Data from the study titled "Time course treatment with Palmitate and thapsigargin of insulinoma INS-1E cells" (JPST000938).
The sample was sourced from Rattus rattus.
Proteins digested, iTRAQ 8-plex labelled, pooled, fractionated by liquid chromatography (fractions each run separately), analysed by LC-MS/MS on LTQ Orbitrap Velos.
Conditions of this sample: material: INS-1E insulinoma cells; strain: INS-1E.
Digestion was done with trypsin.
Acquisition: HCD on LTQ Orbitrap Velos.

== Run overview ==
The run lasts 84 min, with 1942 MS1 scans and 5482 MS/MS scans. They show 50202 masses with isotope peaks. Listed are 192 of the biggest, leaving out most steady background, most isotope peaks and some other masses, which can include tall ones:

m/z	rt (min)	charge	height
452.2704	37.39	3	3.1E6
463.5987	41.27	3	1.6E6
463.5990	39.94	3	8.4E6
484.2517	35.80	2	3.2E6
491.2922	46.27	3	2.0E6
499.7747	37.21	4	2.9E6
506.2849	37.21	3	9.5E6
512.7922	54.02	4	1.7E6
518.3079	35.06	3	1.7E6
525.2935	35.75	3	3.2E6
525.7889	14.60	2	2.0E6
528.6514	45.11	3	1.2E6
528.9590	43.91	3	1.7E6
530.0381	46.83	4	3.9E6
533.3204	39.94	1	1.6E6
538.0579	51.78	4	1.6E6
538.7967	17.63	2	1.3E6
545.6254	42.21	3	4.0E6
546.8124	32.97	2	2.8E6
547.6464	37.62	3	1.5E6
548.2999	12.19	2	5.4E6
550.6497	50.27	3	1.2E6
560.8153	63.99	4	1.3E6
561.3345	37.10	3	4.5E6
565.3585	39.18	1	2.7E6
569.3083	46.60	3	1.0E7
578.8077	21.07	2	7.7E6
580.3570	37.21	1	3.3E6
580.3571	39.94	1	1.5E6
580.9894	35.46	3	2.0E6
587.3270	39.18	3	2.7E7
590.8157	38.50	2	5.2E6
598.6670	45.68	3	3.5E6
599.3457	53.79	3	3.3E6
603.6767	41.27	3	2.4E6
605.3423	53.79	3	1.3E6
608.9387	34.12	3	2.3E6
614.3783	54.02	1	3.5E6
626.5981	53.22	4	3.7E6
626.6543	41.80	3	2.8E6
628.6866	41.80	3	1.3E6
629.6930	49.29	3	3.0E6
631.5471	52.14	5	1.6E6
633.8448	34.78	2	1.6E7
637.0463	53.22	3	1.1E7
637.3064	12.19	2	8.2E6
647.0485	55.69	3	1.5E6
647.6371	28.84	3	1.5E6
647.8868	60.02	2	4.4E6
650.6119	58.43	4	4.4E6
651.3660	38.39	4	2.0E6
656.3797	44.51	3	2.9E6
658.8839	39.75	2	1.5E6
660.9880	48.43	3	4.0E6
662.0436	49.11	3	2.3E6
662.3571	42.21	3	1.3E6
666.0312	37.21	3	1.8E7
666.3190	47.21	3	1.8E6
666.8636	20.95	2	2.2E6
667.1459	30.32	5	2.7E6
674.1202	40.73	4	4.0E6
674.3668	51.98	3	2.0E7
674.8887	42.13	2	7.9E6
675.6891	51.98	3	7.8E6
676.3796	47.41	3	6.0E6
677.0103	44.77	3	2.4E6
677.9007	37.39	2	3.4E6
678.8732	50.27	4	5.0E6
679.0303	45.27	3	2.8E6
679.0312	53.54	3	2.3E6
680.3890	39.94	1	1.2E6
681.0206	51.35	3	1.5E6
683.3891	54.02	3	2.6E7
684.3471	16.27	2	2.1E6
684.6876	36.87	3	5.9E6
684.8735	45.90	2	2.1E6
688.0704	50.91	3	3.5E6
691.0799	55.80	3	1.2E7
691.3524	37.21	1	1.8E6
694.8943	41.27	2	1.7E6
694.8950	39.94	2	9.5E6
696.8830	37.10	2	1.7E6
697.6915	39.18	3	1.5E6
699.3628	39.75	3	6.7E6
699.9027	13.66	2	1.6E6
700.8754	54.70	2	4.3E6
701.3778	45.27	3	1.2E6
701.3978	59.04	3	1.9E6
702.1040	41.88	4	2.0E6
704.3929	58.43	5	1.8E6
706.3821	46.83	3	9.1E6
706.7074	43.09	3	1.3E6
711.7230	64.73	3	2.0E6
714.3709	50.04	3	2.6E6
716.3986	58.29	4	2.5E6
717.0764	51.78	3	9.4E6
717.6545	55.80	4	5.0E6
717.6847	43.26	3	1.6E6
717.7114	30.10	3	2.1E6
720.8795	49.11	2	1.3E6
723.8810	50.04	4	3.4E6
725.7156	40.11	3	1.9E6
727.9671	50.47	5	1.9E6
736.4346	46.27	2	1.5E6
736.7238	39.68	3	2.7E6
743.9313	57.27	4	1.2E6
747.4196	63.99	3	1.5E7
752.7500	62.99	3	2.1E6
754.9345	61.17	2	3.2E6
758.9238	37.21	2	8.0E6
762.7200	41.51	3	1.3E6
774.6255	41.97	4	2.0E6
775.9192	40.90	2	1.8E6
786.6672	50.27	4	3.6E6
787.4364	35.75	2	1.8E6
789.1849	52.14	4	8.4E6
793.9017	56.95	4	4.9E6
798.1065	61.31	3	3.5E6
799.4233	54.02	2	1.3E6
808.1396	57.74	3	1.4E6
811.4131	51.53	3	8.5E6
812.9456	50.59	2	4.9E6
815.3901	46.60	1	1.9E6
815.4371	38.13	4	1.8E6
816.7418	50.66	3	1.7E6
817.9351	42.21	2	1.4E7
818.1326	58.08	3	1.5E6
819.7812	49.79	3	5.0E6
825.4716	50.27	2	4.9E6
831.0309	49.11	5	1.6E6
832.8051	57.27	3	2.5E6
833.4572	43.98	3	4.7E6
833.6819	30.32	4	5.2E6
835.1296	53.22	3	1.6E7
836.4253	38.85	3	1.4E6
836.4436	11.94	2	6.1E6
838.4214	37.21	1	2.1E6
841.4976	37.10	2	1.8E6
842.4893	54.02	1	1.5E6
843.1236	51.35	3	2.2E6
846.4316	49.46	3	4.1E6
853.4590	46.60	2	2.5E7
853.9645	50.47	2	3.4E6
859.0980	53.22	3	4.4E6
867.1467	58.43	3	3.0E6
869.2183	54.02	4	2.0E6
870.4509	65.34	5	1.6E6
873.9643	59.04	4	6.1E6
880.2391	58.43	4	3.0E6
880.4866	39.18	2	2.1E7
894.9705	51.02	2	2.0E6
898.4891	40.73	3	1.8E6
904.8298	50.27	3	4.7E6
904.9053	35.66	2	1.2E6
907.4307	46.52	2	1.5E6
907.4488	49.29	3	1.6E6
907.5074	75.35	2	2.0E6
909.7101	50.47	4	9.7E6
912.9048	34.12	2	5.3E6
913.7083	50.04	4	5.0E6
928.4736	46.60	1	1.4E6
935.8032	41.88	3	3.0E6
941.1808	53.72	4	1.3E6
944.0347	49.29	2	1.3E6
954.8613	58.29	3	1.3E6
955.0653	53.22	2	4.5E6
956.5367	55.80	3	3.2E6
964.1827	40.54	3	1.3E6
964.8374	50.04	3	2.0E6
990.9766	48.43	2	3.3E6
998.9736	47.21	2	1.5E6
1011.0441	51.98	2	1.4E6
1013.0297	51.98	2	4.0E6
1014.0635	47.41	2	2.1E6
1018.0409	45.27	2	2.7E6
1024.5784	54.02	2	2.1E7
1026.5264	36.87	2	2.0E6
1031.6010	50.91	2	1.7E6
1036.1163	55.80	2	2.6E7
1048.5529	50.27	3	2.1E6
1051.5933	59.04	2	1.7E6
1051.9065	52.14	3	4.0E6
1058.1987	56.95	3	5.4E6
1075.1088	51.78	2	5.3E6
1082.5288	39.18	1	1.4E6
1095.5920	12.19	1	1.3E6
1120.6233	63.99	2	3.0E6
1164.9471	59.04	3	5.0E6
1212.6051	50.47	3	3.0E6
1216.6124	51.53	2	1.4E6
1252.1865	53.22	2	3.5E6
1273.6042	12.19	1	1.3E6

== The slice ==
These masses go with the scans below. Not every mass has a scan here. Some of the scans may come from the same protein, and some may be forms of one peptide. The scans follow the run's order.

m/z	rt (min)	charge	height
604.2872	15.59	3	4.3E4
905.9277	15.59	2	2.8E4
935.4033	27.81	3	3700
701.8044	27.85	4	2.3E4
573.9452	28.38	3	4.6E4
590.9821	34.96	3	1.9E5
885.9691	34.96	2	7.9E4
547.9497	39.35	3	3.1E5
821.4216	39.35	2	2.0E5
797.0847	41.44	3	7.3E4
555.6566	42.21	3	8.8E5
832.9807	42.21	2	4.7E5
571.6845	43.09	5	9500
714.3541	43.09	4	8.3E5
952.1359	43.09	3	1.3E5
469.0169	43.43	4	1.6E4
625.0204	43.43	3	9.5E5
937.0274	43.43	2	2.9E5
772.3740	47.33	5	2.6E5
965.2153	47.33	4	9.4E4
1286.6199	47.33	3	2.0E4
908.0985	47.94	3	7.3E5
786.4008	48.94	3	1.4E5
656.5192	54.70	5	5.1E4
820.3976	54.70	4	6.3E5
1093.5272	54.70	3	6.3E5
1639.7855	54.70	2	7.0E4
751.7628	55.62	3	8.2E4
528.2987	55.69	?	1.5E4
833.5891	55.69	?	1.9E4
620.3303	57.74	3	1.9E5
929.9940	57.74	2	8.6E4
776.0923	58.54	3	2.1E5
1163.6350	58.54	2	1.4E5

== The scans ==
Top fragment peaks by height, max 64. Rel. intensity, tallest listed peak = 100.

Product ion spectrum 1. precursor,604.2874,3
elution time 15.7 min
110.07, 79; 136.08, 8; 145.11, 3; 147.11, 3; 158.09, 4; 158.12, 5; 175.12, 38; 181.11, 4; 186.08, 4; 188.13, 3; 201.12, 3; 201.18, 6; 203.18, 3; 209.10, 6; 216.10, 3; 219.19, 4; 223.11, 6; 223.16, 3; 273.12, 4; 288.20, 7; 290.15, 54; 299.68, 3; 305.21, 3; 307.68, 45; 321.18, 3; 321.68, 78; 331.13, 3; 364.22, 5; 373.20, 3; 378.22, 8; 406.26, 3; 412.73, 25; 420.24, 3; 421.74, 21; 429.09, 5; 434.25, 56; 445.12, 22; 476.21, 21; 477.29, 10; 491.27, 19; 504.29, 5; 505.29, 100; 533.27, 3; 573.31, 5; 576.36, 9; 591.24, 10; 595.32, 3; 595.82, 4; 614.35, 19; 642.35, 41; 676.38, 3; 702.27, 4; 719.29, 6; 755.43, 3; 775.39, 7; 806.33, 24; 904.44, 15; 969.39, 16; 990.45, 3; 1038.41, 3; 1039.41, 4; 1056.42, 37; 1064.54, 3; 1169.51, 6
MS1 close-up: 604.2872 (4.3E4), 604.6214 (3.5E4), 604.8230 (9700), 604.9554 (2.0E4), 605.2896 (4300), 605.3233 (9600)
Fragment ions:
m/z 175.12: y1 +R
m/z 290.15: y2 +D
m/z 476.21: y4 +AD
m/z 591.24: y5 +D
m/z 719.29: y6 +Q
m/z 806.33: y7 +S
m/z 969.39: y8 +Y
m/z 1056.42: y9 +S
m/z 1169.51: y10 +I
m/z 434.25: b1 +[+304.2054]-E
m/z 505.29: b2 +A
m/z 642.35: b3 +H
m/z 321.68: b3++
m/z 755.43: b4 +I
m/z 378.22: b4++
m/z 421.74: b5++ +S
m/z 158.09: y1-NH3
m/z 273.12: y2-NH3
m/z 702.27: y6-NH3
m/z 1038.41: y9-H2O
m/z 412.73: b5-H2O++
m/z 406.26: a1
m/z 477.29: a2
m/z 614.35: a3
m/z 181.11: internal-AH-CO
m/z 201.12: internal-IS
m/z 209.10: internal-AH
m/z 216.10: internal-SQ
m/z 331.13: internal-SQD
m/z 110.07: immonium H
m/z 136.08: immonium Y
m/z 305.21: intact tag
m/z 1039.41: y9-H2O iso1
Best hit: [+304.2054]-EAHISYSQDADDR - confident

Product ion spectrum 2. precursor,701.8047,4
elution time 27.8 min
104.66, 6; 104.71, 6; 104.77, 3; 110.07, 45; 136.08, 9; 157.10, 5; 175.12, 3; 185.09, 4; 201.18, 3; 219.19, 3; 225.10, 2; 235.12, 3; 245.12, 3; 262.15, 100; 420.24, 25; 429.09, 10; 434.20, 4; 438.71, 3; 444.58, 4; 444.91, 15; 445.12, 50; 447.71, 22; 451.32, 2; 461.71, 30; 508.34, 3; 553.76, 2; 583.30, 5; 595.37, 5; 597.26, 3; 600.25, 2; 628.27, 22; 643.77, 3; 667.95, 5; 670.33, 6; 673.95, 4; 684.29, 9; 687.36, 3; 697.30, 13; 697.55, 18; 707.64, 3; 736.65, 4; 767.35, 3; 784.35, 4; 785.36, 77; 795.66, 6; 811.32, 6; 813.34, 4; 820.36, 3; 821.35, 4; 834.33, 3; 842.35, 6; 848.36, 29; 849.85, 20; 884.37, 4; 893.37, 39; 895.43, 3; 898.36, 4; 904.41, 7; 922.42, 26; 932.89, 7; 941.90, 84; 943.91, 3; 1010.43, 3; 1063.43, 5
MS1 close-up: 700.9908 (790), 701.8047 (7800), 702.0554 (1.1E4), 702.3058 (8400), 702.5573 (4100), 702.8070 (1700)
Fragment ions:
m/z 175.12: y1 +R
m/z 262.15: y2 +S
m/z 434.20: y4 +GN[+0.9840]
m/z 597.26: y5 +Y
m/z 684.29: y6 +S
m/z 813.34: y7 +E
m/z 1063.43: y9 +SY
m/z 821.35: y14++
m/z 849.85: y15++ +G
m/z 893.37: y16++ +S
m/z 941.90: y17++ +P
m/z 628.27: y17+++
m/z 1010.43: y18++ +H
m/z 673.95: y18+++
m/z 795.66: y21+++ +YSD
m/z 420.24: b1 +[+304.2054]-D
m/z 583.30: b2 +Y
m/z 670.33: b3 +S
m/z 785.36: b4 +D
m/z 922.42: b5 +H
m/z 461.71: b5++
m/z 553.76: b7++ +PS
m/z 707.64: b16+++
m/z 736.65: b17+++ +S
m/z 848.36: b20+++ +YGN[+0.9840]
m/z 245.12: y2-NH3
m/z 884.37: y16-H2O++
m/z 932.89: y17-H2O++
m/z 767.35: b4-H2O
m/z 904.41: b5-H2O
m/z 697.30: precursor-H2O++++
m/z 697.55: precursor-NH3++++
m/z 157.10: internal-PS-CO
m/z 185.09: internal-PS
m/z 235.12: internal-HP
m/z 110.07: immonium H
m/z 136.08: immonium Y
Best hit: [+304.2054]-DYSDHPSGGSYRDSYESYGN[+0.9840]SR - confident

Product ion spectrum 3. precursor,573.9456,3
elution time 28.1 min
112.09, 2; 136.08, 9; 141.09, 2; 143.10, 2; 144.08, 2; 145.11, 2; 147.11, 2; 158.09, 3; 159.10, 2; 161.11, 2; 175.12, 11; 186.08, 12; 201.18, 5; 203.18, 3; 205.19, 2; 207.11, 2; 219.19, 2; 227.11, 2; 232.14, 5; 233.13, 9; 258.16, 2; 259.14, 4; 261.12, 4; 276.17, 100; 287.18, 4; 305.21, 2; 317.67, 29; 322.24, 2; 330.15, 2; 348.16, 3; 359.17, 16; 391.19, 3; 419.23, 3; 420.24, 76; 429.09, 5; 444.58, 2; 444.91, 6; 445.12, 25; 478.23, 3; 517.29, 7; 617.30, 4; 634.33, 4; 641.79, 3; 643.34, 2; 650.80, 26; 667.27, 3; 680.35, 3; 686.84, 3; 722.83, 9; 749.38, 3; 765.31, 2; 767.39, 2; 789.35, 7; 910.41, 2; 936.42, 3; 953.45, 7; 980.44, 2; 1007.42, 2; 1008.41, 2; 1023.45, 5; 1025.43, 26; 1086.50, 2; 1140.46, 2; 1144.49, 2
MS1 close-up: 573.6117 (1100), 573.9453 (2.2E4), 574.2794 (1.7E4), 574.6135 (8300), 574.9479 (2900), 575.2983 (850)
Fragment ions:
m/z 175.12: y1 +R
m/z 276.17: y2 +T
m/z 391.19: y3 +D
m/z 634.33: y5 +SR
m/z 317.67: y5++
m/z 953.45: y8 +FGD
m/z 650.80: y11++ +PYS
m/z 420.24: b1 +[+304.2054]-D
m/z 517.29: b2 +P
m/z 680.35: b3 +Y
m/z 767.39: b4 +S
m/z 1086.50: b7 +FGD
m/z 722.83: b10++ +SRD
m/z 158.09: y1-NH3
m/z 258.16: y2-H2O
m/z 259.14: y2-NH3
m/z 617.30: y5-NH3
m/z 789.35: y7-NH3
m/z 936.42: y8-NH3
m/z 1023.45: y9-NH3
m/z 641.79: y11-H2O++
m/z 233.13: internal-PY-CO
m/z 261.12: internal-PY
m/z 330.15: internal-PYS-H2O
m/z 348.16: internal-PYS
m/z 359.17: internal-DSR
m/z 667.27: internal-PYSFGD
m/z 112.09: immonium R-NH3
m/z 136.08: immonium Y
m/z 305.21: intact tag
Best hit: [+304.2054]-DPYSFGDSRDTR - confident

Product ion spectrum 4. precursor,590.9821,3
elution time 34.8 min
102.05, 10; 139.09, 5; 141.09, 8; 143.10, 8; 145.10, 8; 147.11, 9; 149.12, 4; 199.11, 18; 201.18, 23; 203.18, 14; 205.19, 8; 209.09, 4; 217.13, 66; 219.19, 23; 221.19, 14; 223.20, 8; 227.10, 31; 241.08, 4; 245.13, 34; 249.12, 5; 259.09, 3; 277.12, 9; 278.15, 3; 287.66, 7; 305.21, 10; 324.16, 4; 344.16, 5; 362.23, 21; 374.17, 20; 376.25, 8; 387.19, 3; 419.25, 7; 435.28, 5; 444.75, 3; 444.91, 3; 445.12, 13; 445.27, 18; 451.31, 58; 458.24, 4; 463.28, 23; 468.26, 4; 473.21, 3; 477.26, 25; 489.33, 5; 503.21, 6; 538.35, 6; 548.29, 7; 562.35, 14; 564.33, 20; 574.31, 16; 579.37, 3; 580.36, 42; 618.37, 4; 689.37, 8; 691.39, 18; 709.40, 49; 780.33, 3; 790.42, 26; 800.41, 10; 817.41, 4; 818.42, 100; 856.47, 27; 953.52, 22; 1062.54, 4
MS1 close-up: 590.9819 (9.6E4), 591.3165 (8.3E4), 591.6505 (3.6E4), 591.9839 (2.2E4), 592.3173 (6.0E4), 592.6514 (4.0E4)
Fragment ions:
m/z 451.31: y1 +K[+304.2054]
m/z 580.36: y2 +E
m/z 709.40: y3 +E
m/z 856.47: y4 +F
m/z 953.52: y5 +P
m/z 477.26: y5++
m/z 362.23: b1 +[+304.2054]-G
m/z 463.28: b2 +T
m/z 689.37: b4 +EP
m/z 818.42: b5 +E
m/z 1062.54: b7 +PF
m/z 562.35: y2-H2O
m/z 691.39: y3-H2O
m/z 468.26: y5-H2O++
m/z 445.27: b2-H2O
m/z 574.31: b3-H2O
m/z 800.41: b5-H2O
m/z 435.28: a2
m/z 564.33: a3
m/z 790.42: a5
m/z 199.11: internal-EP-CO
m/z 209.09: internal-EP-H2O
m/z 217.13: internal-PF-CO
m/z 227.10: internal-EP
m/z 241.08: internal-EE-H2O
m/z 245.13: internal-PF
m/z 249.12: internal-FE-CO
m/z 259.09: internal-EE
m/z 277.12: internal-FE
m/z 324.16: internal-PEP
m/z 374.17: internal-EPF
m/z 503.21: internal-EPFE
m/z 102.05: immonium E
m/z 305.21: intact tag
Best hit: [+304.2054]-GTEPEPFEEK[+304.2054] - confident

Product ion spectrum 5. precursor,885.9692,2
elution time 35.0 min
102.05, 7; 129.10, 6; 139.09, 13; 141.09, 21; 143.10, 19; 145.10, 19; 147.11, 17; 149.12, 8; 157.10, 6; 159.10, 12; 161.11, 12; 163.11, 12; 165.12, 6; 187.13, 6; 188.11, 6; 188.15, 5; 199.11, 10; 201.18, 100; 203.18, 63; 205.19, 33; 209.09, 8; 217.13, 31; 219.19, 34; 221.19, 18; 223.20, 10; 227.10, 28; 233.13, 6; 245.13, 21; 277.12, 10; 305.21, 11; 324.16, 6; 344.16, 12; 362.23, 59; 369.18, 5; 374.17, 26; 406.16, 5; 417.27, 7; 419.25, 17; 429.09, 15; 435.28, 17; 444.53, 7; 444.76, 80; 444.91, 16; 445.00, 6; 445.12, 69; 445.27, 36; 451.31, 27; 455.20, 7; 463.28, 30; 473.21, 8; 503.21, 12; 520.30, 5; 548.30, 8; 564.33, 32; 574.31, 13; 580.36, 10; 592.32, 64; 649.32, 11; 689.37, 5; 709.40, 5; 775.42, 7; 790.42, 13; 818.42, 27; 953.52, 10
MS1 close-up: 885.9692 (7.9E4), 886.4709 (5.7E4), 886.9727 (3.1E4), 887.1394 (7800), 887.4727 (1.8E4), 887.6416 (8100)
The same neutral mass as scan 4, at another charge and at about the same time. Recurring here: that scan's b1, b2, b4, b5, y1, y2, y3 and y5.
Fragment ions:
m/z 451.31: y1 +K[+304.2054]
m/z 580.36: y2 +E
m/z 709.40: y3 +E
m/z 953.52: y5 +PF
m/z 362.23: b1 +[+304.2054]-G
m/z 463.28: b2 +T
m/z 592.32: b3 +E
m/z 689.37: b4 +P
m/z 818.42: b5 +E
m/z 445.27: b2-H2O
m/z 574.31: b3-H2O
m/z 435.28: a2
m/z 564.33: a3
m/z 790.42: a5
m/z 324.16: internal-PEP
m/z 374.17: internal-EPF
m/z 406.16: internal-FEE
m/z 503.21: internal-EPFE
m/z 102.05: immonium E
m/z 305.21: intact tag
Best hit: [+304.2054]-GTEPEPFEEK[+304.2054] - confident

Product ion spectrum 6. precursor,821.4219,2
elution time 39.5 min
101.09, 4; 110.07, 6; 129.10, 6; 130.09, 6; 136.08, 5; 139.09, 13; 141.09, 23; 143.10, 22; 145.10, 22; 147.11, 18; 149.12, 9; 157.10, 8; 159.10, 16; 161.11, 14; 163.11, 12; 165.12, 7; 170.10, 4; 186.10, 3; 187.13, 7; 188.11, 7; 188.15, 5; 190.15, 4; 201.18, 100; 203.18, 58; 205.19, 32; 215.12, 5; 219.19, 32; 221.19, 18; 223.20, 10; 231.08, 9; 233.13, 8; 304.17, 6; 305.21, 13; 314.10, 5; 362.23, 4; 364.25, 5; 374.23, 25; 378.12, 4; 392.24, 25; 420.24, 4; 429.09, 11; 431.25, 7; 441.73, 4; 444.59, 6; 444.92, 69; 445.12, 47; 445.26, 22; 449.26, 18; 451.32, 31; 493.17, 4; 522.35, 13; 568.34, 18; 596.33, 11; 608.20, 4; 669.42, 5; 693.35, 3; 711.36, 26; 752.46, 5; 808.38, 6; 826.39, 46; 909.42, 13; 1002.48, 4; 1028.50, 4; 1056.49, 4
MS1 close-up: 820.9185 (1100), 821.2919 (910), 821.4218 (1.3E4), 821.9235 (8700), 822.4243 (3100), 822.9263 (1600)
Fragment ions:
m/z 451.32: y1 +K[+304.2054]
m/z 522.35: y2 +A
m/z 669.42: y3 +F
m/z 392.24: b1 +[+304.2054]-S
m/z 449.26: b2 +G
m/z 596.33: b3 +F
m/z 711.36: b4 +D
m/z 826.39: b5 +D
m/z 752.46: y4-CH4SO
m/z 1028.50: y6-H2O
m/z 431.25: b2-H2O
m/z 693.35: b4-H2O
m/z 808.38: b5-H2O
m/z 909.42: b6-CH4SO
m/z 1056.49: b7-CH4SO
m/z 364.25: a1
m/z 568.34: a3
m/z 305.21: intact tag
Best hit: [+304.2054]-SGFDDM[+15.9949]FAK[+304.2054] - confident

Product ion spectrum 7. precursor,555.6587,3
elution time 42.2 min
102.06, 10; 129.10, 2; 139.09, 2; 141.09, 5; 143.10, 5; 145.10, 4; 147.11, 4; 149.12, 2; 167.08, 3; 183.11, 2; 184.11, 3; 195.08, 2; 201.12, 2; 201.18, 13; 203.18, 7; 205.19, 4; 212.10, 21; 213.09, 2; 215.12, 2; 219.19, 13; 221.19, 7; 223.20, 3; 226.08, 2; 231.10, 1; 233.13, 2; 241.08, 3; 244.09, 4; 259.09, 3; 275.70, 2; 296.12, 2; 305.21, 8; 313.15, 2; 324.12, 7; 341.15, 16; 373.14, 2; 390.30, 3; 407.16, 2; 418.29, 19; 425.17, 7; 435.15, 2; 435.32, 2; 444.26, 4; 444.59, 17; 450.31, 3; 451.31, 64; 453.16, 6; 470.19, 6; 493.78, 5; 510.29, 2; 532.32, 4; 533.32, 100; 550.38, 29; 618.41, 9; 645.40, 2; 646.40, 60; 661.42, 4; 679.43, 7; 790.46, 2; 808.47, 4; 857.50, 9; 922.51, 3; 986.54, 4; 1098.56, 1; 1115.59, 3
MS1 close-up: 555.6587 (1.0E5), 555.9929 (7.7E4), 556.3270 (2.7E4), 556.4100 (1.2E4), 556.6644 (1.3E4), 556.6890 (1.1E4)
Fragment ions:
m/z 451.31: y1 +K[+304.2054]
m/z 550.38: y2 +V
m/z 275.70: y2++
m/z 679.43: y3 +E
m/z 808.47: y4 +E
m/z 922.51: y5 +N
m/z 510.29: y6++ +P
m/z 418.29: b1 +[+304.2054]-I
m/z 533.32: b2 +D
m/z 646.40: b3 +L
m/z 857.50: b5 +PN
m/z 986.54: b6 +E
m/z 1115.59: b7 +E
m/z 661.42: y3-H2O
m/z 790.46: y4-H2O
m/z 1098.56: b7-NH3
m/z 390.30: a1
m/z 618.41: a3
m/z 184.11: internal-PN-CO
m/z 212.10: internal-PN
m/z 226.08: internal-NE-H2O
m/z 231.10: internal-EE-CO
m/z 241.08: internal-EE-H2O
m/z 244.09: internal-NE
m/z 259.09: internal-EE
m/z 341.15: internal-PNE
m/z 373.14: internal-NEE
m/z 470.19: internal-PNEE
m/z 102.06: immonium E
m/z 305.21: intact tag
Best hit: [+304.2054]-IDLPNEEVK[+304.2054] - confident

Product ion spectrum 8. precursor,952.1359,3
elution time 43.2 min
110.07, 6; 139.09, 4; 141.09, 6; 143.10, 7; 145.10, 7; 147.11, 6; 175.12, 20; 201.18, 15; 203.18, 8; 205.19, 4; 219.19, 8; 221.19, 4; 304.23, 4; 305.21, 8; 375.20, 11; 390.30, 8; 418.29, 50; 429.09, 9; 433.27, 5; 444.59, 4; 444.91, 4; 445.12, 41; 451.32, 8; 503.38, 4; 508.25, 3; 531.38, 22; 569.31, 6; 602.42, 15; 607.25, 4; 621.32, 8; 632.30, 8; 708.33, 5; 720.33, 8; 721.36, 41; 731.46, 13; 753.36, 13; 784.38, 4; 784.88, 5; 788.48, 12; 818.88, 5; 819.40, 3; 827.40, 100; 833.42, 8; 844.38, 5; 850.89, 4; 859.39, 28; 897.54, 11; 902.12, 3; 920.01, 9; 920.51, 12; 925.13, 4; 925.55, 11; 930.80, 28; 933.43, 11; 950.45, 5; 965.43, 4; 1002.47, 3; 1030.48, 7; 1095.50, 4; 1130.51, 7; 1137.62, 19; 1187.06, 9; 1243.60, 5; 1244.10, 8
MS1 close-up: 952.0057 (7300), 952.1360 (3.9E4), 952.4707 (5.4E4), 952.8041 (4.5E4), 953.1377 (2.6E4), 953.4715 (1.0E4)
Fragment ions:
m/z 175.12: y1 +R
m/z 375.20: y3 +AE
m/z 632.30: y5 +QE
m/z 753.36: y12++
m/z 859.39: y14++ +PD
m/z 965.43: y16++ +PD
m/z 418.29: b1 +[+304.2054]-L
m/z 531.38: b2 +L
m/z 602.42: b3 +A
m/z 731.46: b4 +E
m/z 788.48: b5 +G
m/z 925.55: b6 +H
m/z 1137.62: b8 +PD
m/z 569.31: b8++
m/z 844.38: y7-CH4SO
m/z 721.36: y12-CH4SO++
m/z 827.40: y14-CH4SO++
m/z 850.89: y14-NH3++
m/z 933.43: y16-CH4SO++
m/z 390.30: a1
m/z 503.38: a2
m/z 897.54: a6
m/z 930.80: precursor-CH4SO+++
m/z 110.07: immonium H
m/z 305.21: intact tag
Best hit: [+304.2054]-LLAEGHPDPDAELQRM[+15.9949]EQEAER - confident

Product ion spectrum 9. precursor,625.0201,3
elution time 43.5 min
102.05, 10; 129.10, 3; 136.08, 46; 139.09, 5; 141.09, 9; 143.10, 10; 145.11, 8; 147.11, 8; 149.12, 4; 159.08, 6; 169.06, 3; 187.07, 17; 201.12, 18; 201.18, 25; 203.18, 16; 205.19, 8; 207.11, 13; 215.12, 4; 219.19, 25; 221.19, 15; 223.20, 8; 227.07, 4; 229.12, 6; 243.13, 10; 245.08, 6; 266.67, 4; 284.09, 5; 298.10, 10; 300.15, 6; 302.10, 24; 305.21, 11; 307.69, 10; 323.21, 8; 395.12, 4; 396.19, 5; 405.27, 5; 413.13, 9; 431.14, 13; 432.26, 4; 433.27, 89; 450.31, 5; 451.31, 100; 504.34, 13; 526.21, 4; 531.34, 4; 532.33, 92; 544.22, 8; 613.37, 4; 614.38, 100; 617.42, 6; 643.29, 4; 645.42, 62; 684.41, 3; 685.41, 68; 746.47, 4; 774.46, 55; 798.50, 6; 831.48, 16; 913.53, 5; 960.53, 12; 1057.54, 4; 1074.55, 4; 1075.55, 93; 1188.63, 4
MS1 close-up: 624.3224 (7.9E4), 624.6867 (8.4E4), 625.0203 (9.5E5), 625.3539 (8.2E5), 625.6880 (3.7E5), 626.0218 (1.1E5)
Fragment ions:
m/z 451.31: y1 +K[+304.2054]
m/z 614.38: y2 +Y
m/z 307.69: y2++
m/z 685.41: y3 +A
m/z 798.50: y4 +I
m/z 913.53: y5 +D
m/z 433.27: b1 +[+304.2054]-Q
m/z 532.33: b2 +V
m/z 645.42: b3 +L
m/z 774.46: b4 +E
m/z 831.48: b5 +G
m/z 960.53: b6 +E
m/z 1075.55: b7 +D
m/z 1188.63: b8 +I
m/z 1057.54: b7-H2O
m/z 405.27: a1
m/z 504.34: a2
m/z 617.42: a3
m/z 746.47: a4
m/z 159.08: internal-EG-CO
m/z 169.06: internal-EG-H2O
m/z 187.07: internal-EG
m/z 201.12: internal-DI-CO
m/z 227.07: internal-ED-H2O
m/z 229.12: internal-DI
m/z 243.13: internal-LE
m/z 245.08: internal-ED
m/z 284.09: internal-GED-H2O
m/z 300.15: internal-LEG
m/z 302.10: internal-GED
m/z 431.14: internal-EGED
m/z 102.05: immonium E
m/z 136.08: immonium Y
m/z 305.21: intact tag
Best hit: [+304.2054]-QVLEGEDIAYK[+304.2054] - confident

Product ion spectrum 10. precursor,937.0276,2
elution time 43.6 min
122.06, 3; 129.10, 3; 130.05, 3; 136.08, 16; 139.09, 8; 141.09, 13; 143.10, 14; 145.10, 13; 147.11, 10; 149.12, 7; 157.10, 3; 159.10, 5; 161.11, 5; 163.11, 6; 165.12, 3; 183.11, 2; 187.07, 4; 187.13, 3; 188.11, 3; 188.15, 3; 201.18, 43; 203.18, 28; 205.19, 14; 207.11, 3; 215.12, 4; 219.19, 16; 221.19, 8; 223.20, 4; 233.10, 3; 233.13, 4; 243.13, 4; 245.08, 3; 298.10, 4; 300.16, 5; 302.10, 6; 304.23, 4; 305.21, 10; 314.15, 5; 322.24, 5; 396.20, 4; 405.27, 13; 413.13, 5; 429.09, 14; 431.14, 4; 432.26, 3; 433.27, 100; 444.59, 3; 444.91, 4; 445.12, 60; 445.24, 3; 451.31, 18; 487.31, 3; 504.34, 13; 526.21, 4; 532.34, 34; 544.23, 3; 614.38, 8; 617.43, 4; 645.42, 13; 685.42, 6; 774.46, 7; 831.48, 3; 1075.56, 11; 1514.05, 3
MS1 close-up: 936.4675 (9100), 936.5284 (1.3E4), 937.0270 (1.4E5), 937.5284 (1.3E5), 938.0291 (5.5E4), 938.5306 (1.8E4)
The same neutral mass as scan 9, at another charge and at about the same time. Shared peaks include scan 9's b2, b3, b4, b5, b7, y1, y2 and y3.
Fragment ions:
m/z 451.31: y1 +K[+304.2054]
m/z 614.38: y2 +Y
m/z 685.42: y3 +A
m/z 433.27: b1 +[+304.2054]-Q
m/z 532.34: b2 +V
m/z 645.42: b3 +L
m/z 774.46: b4 +E
m/z 831.48: b5 +G
m/z 1075.56: b7 +ED
m/z 405.27: a1
m/z 504.34: a2
m/z 617.43: a3
m/z 300.16: internal-LEG
m/z 302.10: internal-GED
m/z 431.14: internal-EGED
m/z 136.08: immonium Y
m/z 305.21: intact tag
Best hit: [+304.2054]-QVLEGEDIAYK[+304.2054] - confident

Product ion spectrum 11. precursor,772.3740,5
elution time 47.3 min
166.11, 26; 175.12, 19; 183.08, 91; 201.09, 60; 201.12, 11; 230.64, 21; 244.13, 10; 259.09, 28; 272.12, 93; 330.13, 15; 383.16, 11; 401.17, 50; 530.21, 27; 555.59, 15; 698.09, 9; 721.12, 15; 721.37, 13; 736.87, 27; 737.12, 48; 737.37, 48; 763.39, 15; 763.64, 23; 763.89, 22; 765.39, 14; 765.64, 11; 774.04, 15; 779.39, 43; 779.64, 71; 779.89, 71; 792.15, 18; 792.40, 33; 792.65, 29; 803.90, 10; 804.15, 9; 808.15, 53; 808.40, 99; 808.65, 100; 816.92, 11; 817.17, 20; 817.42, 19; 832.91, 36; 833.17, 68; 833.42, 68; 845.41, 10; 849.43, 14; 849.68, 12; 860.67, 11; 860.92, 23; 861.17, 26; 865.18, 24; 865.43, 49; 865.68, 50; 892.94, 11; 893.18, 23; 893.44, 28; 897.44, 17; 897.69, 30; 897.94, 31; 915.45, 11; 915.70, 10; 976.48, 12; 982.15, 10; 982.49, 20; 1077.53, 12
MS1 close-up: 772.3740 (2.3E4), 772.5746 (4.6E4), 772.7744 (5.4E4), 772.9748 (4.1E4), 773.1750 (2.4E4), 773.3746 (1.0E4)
Fragment ions:
m/z 175.12: y1 +R
m/z 166.11: y2++ +R
m/z 230.64: y3++ +E
m/z 555.59: y13+++
m/z 982.15: y25+++
m/z 201.09: b2 +[+42.0106]-SA
m/z 272.12: b3 +A
m/z 401.17: b4 +E
m/z 530.21: b5 +E
m/z 183.08: b2-H2O
m/z 383.16: b4-H2O
m/z 244.13: a3
m/z 330.13: internal-AEE
m/z 982.49: y25+++ iso1
Best hit: [+42.0106]-SAAEEVDGLGVVRPHYGSVLDNERLTAEEM[+15.9949]DERR - fairly confident

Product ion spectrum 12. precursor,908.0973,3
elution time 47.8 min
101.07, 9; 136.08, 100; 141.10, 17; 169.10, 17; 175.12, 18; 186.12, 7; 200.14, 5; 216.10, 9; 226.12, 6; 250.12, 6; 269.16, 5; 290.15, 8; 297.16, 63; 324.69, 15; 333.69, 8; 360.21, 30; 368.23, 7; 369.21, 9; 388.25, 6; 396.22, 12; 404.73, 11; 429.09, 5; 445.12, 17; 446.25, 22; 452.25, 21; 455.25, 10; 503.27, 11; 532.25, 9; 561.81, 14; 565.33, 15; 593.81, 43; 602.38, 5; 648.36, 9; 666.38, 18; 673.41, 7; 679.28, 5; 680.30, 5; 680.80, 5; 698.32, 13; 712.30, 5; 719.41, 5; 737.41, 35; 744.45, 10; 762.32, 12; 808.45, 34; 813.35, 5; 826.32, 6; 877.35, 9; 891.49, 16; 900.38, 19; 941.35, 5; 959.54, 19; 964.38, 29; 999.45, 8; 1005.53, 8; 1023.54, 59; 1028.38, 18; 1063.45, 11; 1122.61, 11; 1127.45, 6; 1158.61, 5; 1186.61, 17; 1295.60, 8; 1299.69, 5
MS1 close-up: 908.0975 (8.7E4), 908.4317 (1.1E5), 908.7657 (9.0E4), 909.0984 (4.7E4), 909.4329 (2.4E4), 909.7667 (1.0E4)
Fragment ions:
m/z 175.12: y1 +R
m/z 290.15: y2 +D
m/z 532.25: y4 +NQ
m/z 826.32: y6 +MM[+31.9898]
m/z 941.35: y7 +D
m/z 1028.38: y8 +S
m/z 1127.45: y9 +V
m/z 712.30: y12++ +PAQ
m/z 452.25: b1 +[+304.2054]-M[+15.9949]
m/z 565.33: b2 +L
m/z 666.38: b3 +T
m/z 737.41: b4 +A
m/z 808.45: b5 +A
m/z 1023.54: b7 +TN
m/z 1186.61: b8 +Y
m/z 1299.69: b9 +L
m/z 602.38: b3-CH4SO
m/z 648.36: b3-H2O
m/z 673.41: b4-CH4SO
m/z 719.41: b4-H2O
m/z 744.45: b5-CH4SO
m/z 891.49: b6-H2O
m/z 959.54: b7-CH4SO
m/z 1005.53: b7-H2O
m/z 1122.61: b8-CH4SO
m/z 1158.61: a8
m/z 141.10: internal-PA-CO
m/z 169.10: internal-PA
m/z 216.10: internal-TN
m/z 297.16: internal-PAQ
m/z 396.22: internal-PAQV
m/z 101.07: immonium Q
m/z 136.08: immonium Y
Best hit: [+304.2054]-M[+15.9949]LTAATNYLPAQVSDMM[+31.9898]NQDR - tentative or [+304.2054]-M[+15.9949]LTAATNYLPAQVSDM[+31.9898]MNQDR - doubtful
Same sequence; the site is what is uncertain.

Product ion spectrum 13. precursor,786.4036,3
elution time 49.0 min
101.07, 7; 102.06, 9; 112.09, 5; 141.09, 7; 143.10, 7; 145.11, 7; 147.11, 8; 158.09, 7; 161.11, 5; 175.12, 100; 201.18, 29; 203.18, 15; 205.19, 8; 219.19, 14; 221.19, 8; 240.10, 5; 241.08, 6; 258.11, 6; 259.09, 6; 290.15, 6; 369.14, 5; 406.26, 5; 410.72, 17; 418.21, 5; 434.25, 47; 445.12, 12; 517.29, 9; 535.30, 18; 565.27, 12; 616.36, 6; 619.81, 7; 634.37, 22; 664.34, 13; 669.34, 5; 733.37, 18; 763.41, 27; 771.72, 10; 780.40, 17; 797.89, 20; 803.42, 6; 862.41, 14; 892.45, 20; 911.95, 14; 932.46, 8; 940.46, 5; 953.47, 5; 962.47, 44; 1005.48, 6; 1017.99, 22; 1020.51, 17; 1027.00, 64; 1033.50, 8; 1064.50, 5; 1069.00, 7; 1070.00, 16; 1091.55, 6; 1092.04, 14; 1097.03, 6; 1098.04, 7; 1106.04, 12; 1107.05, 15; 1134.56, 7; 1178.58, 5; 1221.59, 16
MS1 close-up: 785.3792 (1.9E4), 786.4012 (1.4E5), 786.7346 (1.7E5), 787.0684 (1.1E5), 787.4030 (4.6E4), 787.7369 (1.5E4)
Fragment ions:
m/z 175.12: y1 +R
m/z 290.15: y2 +D
m/z 418.21: y3 +Q
m/z 565.27: y4 +F
m/z 664.34: y5 +V
m/z 410.72: y6++ +R
m/z 619.81: y10++
m/z 669.34: y11++ +V
m/z 733.37: y12++ +Q
m/z 797.89: y13++ +E
m/z 862.41: y14++ +E
m/z 911.95: y15++ +V
m/z 962.47: y16++ +T
m/z 434.25: b1 +[+304.2054]-E
m/z 535.30: b2 +T
m/z 634.37: b3 +V
m/z 763.41: b4 +E
m/z 892.45: b5 +E
m/z 1020.51: b6 +Q
m/z 1092.04: b16++
m/z 158.09: y1-NH3
m/z 803.42: y6-NH3
m/z 932.46: y7-NH3
m/z 1033.50: y8-NH3
m/z 1134.56: y9-NH3
m/z 1221.59: y10-NH3
m/z 953.47: y16-H2O++
m/z 517.29: b2-H2O
m/z 616.36: b3-H2O
m/z 406.26: a1
m/z 780.40: precursor-H2O+++
m/z 240.10: internal-EQ-H2O
m/z 241.08: internal-EE-H2O
m/z 258.11: internal-EQ
m/z 259.09: internal-EE
m/z 101.07: immonium Q
m/z 102.06: immonium E
m/z 112.09: immonium R-NH3
Best hit: [+304.2054]-ETVEEQVSTTERVFQDR - confident

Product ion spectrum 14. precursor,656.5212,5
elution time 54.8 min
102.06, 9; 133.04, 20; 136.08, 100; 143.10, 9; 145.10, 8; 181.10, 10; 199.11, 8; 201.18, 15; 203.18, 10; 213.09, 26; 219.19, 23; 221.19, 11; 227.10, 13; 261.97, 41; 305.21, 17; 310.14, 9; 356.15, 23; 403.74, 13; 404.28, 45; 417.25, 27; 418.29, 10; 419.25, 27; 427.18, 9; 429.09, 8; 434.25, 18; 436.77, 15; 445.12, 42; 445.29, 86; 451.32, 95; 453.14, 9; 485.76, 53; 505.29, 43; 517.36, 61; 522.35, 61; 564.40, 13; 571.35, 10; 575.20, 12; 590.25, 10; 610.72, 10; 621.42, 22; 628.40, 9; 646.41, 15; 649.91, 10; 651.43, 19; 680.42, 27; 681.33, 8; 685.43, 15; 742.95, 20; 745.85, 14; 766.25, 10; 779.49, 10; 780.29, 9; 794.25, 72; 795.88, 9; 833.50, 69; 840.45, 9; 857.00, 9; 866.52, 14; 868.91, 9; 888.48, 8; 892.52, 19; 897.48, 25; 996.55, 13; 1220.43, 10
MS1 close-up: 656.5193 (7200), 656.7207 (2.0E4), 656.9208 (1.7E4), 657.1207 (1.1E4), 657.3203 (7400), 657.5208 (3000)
Fragment ions:
m/z 451.32: y1 +K[+304.2054]
m/z 522.35: y2 +A
m/z 621.42: y3 +V
m/z 833.50: y5 +PD
m/z 417.25: y5++
m/z 404.28: b1 +[+304.2054]-V
m/z 517.36: b2 +L
m/z 680.42: b3 +Y
m/z 840.45: b4 +C[+57.0215]
m/z 897.48: b5 +G
m/z 996.55: b6 +V
m/z 453.14: internal-EYC[+57.0215]
m/z 780.29: internal-PTEYC[+57.0215]E
m/z 102.06: immonium E
m/z 133.04: immonium C(cam)
m/z 136.08: immonium Y
m/z 305.21: intact tag
Best hit: [+304.2054]-VLYC[+57.0215]GVC[+57.0215]SLPTEYC[+57.0215]EYM[+15.9949]PDVAK[+304.2054] - fairly confident

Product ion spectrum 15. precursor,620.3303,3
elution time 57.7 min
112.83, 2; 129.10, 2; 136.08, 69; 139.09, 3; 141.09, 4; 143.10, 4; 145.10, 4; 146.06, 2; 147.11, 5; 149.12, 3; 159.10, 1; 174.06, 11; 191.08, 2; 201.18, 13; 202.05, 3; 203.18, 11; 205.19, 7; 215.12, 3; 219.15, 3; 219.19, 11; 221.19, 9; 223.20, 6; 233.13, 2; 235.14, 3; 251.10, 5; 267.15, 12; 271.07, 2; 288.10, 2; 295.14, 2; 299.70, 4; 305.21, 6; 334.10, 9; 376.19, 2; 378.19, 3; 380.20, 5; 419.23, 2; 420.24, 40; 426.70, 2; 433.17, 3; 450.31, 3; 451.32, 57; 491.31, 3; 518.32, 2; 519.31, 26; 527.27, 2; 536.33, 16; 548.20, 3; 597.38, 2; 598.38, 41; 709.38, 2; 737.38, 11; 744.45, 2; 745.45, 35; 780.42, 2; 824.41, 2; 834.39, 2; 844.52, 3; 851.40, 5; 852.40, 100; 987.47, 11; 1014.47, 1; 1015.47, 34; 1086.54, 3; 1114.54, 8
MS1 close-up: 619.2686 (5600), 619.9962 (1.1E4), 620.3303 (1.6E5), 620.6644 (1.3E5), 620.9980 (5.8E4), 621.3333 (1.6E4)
Fragment ions:
m/z 451.32: y1 +K[+304.2054]
m/z 598.38: y2 +F
m/z 299.70: y2++
m/z 745.45: y3 +F
m/z 844.52: y4 +V
m/z 420.24: b1 +[+304.2054]-D
m/z 519.31: b2 +V
m/z 737.38: b3 +W[+31.9898]
m/z 852.40: b4 +D
m/z 1015.47: b5 +Y
m/z 1114.54: b6 +V
m/z 834.39: b4-H2O
m/z 491.31: a2
m/z 709.38: a3
m/z 824.41: a4
m/z 987.47: a5
m/z 1086.54: a6
m/z 267.15: internal-FF-CO
m/z 295.14: internal-FF
m/z 334.10: internal-W[+31.9898]D
m/z 433.17: internal-VW[+31.9898]D
m/z 136.08: immonium Y
m/z 305.21: intact tag
Best hit: [+304.2054]-DVW[+31.9898]DYVFFK[+304.2054] - fairly confident

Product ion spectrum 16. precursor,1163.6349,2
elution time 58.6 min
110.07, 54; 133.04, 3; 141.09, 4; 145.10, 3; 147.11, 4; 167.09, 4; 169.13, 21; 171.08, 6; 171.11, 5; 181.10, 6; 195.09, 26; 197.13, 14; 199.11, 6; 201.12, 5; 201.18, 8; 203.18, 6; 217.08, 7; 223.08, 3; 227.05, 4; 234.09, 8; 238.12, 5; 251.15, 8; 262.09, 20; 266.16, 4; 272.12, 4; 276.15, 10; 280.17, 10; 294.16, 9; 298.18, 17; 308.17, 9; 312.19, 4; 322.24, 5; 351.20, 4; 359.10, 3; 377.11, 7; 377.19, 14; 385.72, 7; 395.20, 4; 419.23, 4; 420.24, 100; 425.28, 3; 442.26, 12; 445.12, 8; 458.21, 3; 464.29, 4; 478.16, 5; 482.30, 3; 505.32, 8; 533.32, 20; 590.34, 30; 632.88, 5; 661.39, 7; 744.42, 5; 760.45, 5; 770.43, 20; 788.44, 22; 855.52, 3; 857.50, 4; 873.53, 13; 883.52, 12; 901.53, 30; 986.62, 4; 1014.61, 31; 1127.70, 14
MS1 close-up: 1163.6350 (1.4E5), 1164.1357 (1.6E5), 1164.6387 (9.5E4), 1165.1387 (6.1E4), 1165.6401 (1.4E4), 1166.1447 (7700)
Fragment ions:
m/z 420.24: b1 +[+304.2054]-D
m/z 533.32: b2 +L
m/z 590.34: b3 +G
m/z 788.44: b5 +PT
m/z 901.53: b6 +L
m/z 1014.61: b7 +L
m/z 1127.70: b8 +I
m/z 632.88: b9++ +H
m/z 661.39: b10++ +G
m/z 770.43: b5-H2O
m/z 883.52: b6-H2O
m/z 505.32: a2
m/z 760.45: a5
m/z 873.53: a6
m/z 986.62: a7
m/z 167.09: internal-HG-CO
m/z 169.13: internal-PV-CO
m/z 171.11: internal-LG
m/z 181.10: internal-PT-H2O
m/z 195.09: internal-HG
m/z 197.13: internal-PV
m/z 199.11: internal-PT
m/z 201.12: internal-VT
m/z 217.08: internal-TD
m/z 234.09: internal-TC[+57.0215]-CO
m/z 251.15: internal-IH
m/z 262.09: internal-TC[+57.0215]
m/z 280.17: internal-VTP-H2O
m/z 294.16: internal-HGV
m/z 298.18: internal-VTP
m/z 308.17: internal-IHG
m/z 312.19: internal-PTL
m/z 359.10: internal-C[+57.0215]TD-H2O
m/z 377.11: internal-C[+57.0215]TD
m/z 395.20: internal-HGVT
m/z 425.28: internal-PTLL
m/z 458.21: internal-PVTC[+57.0215]
m/z 478.16: internal-TC[+57.0215]TD
m/z 110.07: immonium H
m/z 133.04: immonium C(cam)
Best hit: [+304.2054]-DLGPTLLIHGVTPVTC[+57.0215]TDL - confident

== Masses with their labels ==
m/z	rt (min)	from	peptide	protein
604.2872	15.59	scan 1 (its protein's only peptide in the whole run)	[+304.2054]-EAHISYSQDADDR	Agps (rests on one peptide)
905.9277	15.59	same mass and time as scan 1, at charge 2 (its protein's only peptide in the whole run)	[+304.2054]-EAHISYSQDADDR	Agps (rests on one peptide)
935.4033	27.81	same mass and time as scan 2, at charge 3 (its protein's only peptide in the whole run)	[+304.2054]-DYSDHPSGGSYRDSYESYGN[+0.9840]SR	Rbmx (rests on one peptide)
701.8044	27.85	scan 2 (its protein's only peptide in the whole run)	[+304.2054]-DYSDHPSGGSYRDSYESYGN[+0.9840]SR	Rbmx (rests on one peptide)
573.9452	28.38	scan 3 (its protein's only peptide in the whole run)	[+304.2054]-DPYSFGDSRDTR	Ncoa5 (rests on one peptide)
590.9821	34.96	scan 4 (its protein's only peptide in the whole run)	[+304.2054]-GTEPEPFEEK[+304.2054]	Mrpl2 (rests on one peptide)
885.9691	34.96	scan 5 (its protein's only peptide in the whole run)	[+304.2054]-GTEPEPFEEK[+304.2054]	Mrpl2 (rests on one peptide)
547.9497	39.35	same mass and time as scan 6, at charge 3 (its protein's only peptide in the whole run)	[+304.2054]-SGFDDM[+15.9949]FAK[+304.2054]	Ranbp2 (rests on one peptide)
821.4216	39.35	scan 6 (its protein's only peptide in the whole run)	[+304.2054]-SGFDDM[+15.9949]FAK[+304.2054]	Ranbp2 (rests on one peptide)
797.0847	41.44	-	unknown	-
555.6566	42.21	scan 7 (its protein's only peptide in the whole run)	[+304.2054]-IDLPNEEVK[+304.2054]	Synj1 (rests on one peptide)
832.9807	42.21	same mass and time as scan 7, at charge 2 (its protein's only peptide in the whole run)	[+304.2054]-IDLPNEEVK[+304.2054]	Synj1 (rests on one peptide)
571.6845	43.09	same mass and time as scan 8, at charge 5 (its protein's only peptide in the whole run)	[+304.2054]-LLAEGHPDPDAELQRM[+15.9949]EQEAER	Rbm25 (rests on one peptide)
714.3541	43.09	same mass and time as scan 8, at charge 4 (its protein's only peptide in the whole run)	[+304.2054]-LLAEGHPDPDAELQRM[+15.9949]EQEAER	Rbm25 (rests on one peptide)
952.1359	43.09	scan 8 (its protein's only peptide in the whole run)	[+304.2054]-LLAEGHPDPDAELQRM[+15.9949]EQEAER	Rbm25 (rests on one peptide)
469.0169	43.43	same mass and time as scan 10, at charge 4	[+304.2054]-QVLEGEDIAYK[+304.2054]	Lmnb2
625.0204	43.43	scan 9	[+304.2054]-QVLEGEDIAYK[+304.2054]	Lmnb2
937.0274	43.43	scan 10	[+304.2054]-QVLEGEDIAYK[+304.2054]	Lmnb2
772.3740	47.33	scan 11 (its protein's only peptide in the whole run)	[+42.0106]-SAAEEVDGLGVVRPHYGSVLDNERLTAEEM[+15.9949]DERR	IQ motif containing GTPase activating protein 1 (Predicted), isoform CRA_c (A6JCC9) (rests on one peptide)
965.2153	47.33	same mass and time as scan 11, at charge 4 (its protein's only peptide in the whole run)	[+42.0106]-SAAEEVDGLGVVRPHYGSVLDNERLTAEEM[+15.9949]DERR	IQ motif containing GTPase activating protein 1 (Predicted), isoform CRA_c (A6JCC9) (rests on one peptide)
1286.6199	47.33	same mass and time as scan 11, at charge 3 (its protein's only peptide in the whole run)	[+42.0106]-SAAEEVDGLGVVRPHYGSVLDNERLTAEEM[+15.9949]DERR	IQ motif containing GTPase activating protein 1 (Predicted), isoform CRA_c (A6JCC9) (rests on one peptide)
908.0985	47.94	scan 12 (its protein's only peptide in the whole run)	[+304.2054]-M[+15.9949]LTAATNYLPAQVSDMM[+31.9898]NQDR (site uncertain)	Wipi1 (rests on one peptide)
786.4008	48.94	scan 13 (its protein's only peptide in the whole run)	[+304.2054]-ETVEEQVSTTERVFQDR	Cul4a (rests on one peptide)
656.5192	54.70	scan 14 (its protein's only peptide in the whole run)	[+304.2054]-VLYC[+57.0215]GVC[+57.0215]SLPTEYC[+57.0215]EYM[+15.9949]PDVAK[+304.2054]	Denr (rests on one peptide)
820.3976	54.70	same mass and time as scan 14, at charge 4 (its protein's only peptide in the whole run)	[+304.2054]-VLYC[+57.0215]GVC[+57.0215]SLPTEYC[+57.0215]EYM[+15.9949]PDVAK[+304.2054]	Denr (rests on one peptide)
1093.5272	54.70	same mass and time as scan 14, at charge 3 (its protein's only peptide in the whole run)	[+304.2054]-VLYC[+57.0215]GVC[+57.0215]SLPTEYC[+57.0215]EYM[+15.9949]PDVAK[+304.2054]	Denr (rests on one peptide)
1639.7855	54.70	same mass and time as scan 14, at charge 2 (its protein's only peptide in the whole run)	[+304.2054]-VLYC[+57.0215]GVC[+57.0215]SLPTEYC[+57.0215]EYM[+15.9949]PDVAK[+304.2054]	Denr (rests on one peptide)
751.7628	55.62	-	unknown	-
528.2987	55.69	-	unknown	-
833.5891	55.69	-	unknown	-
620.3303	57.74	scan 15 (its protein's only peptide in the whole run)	[+304.2054]-DVW[+31.9898]DYVFFK[+304.2054]	Lars1 (rests on one peptide)
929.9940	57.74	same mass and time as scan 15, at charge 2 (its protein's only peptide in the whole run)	[+304.2054]-DVW[+31.9898]DYVFFK[+304.2054]	Lars1 (rests on one peptide)
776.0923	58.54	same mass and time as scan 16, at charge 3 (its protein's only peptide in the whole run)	[+304.2054]-DLGPTLLIHGVTPVTC[+57.0215]TDL	Slc12a9 (rests on one peptide)
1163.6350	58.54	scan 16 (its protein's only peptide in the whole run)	[+304.2054]-DLGPTLLIHGVTPVTC[+57.0215]TDL	Slc12a9 (rests on one peptide)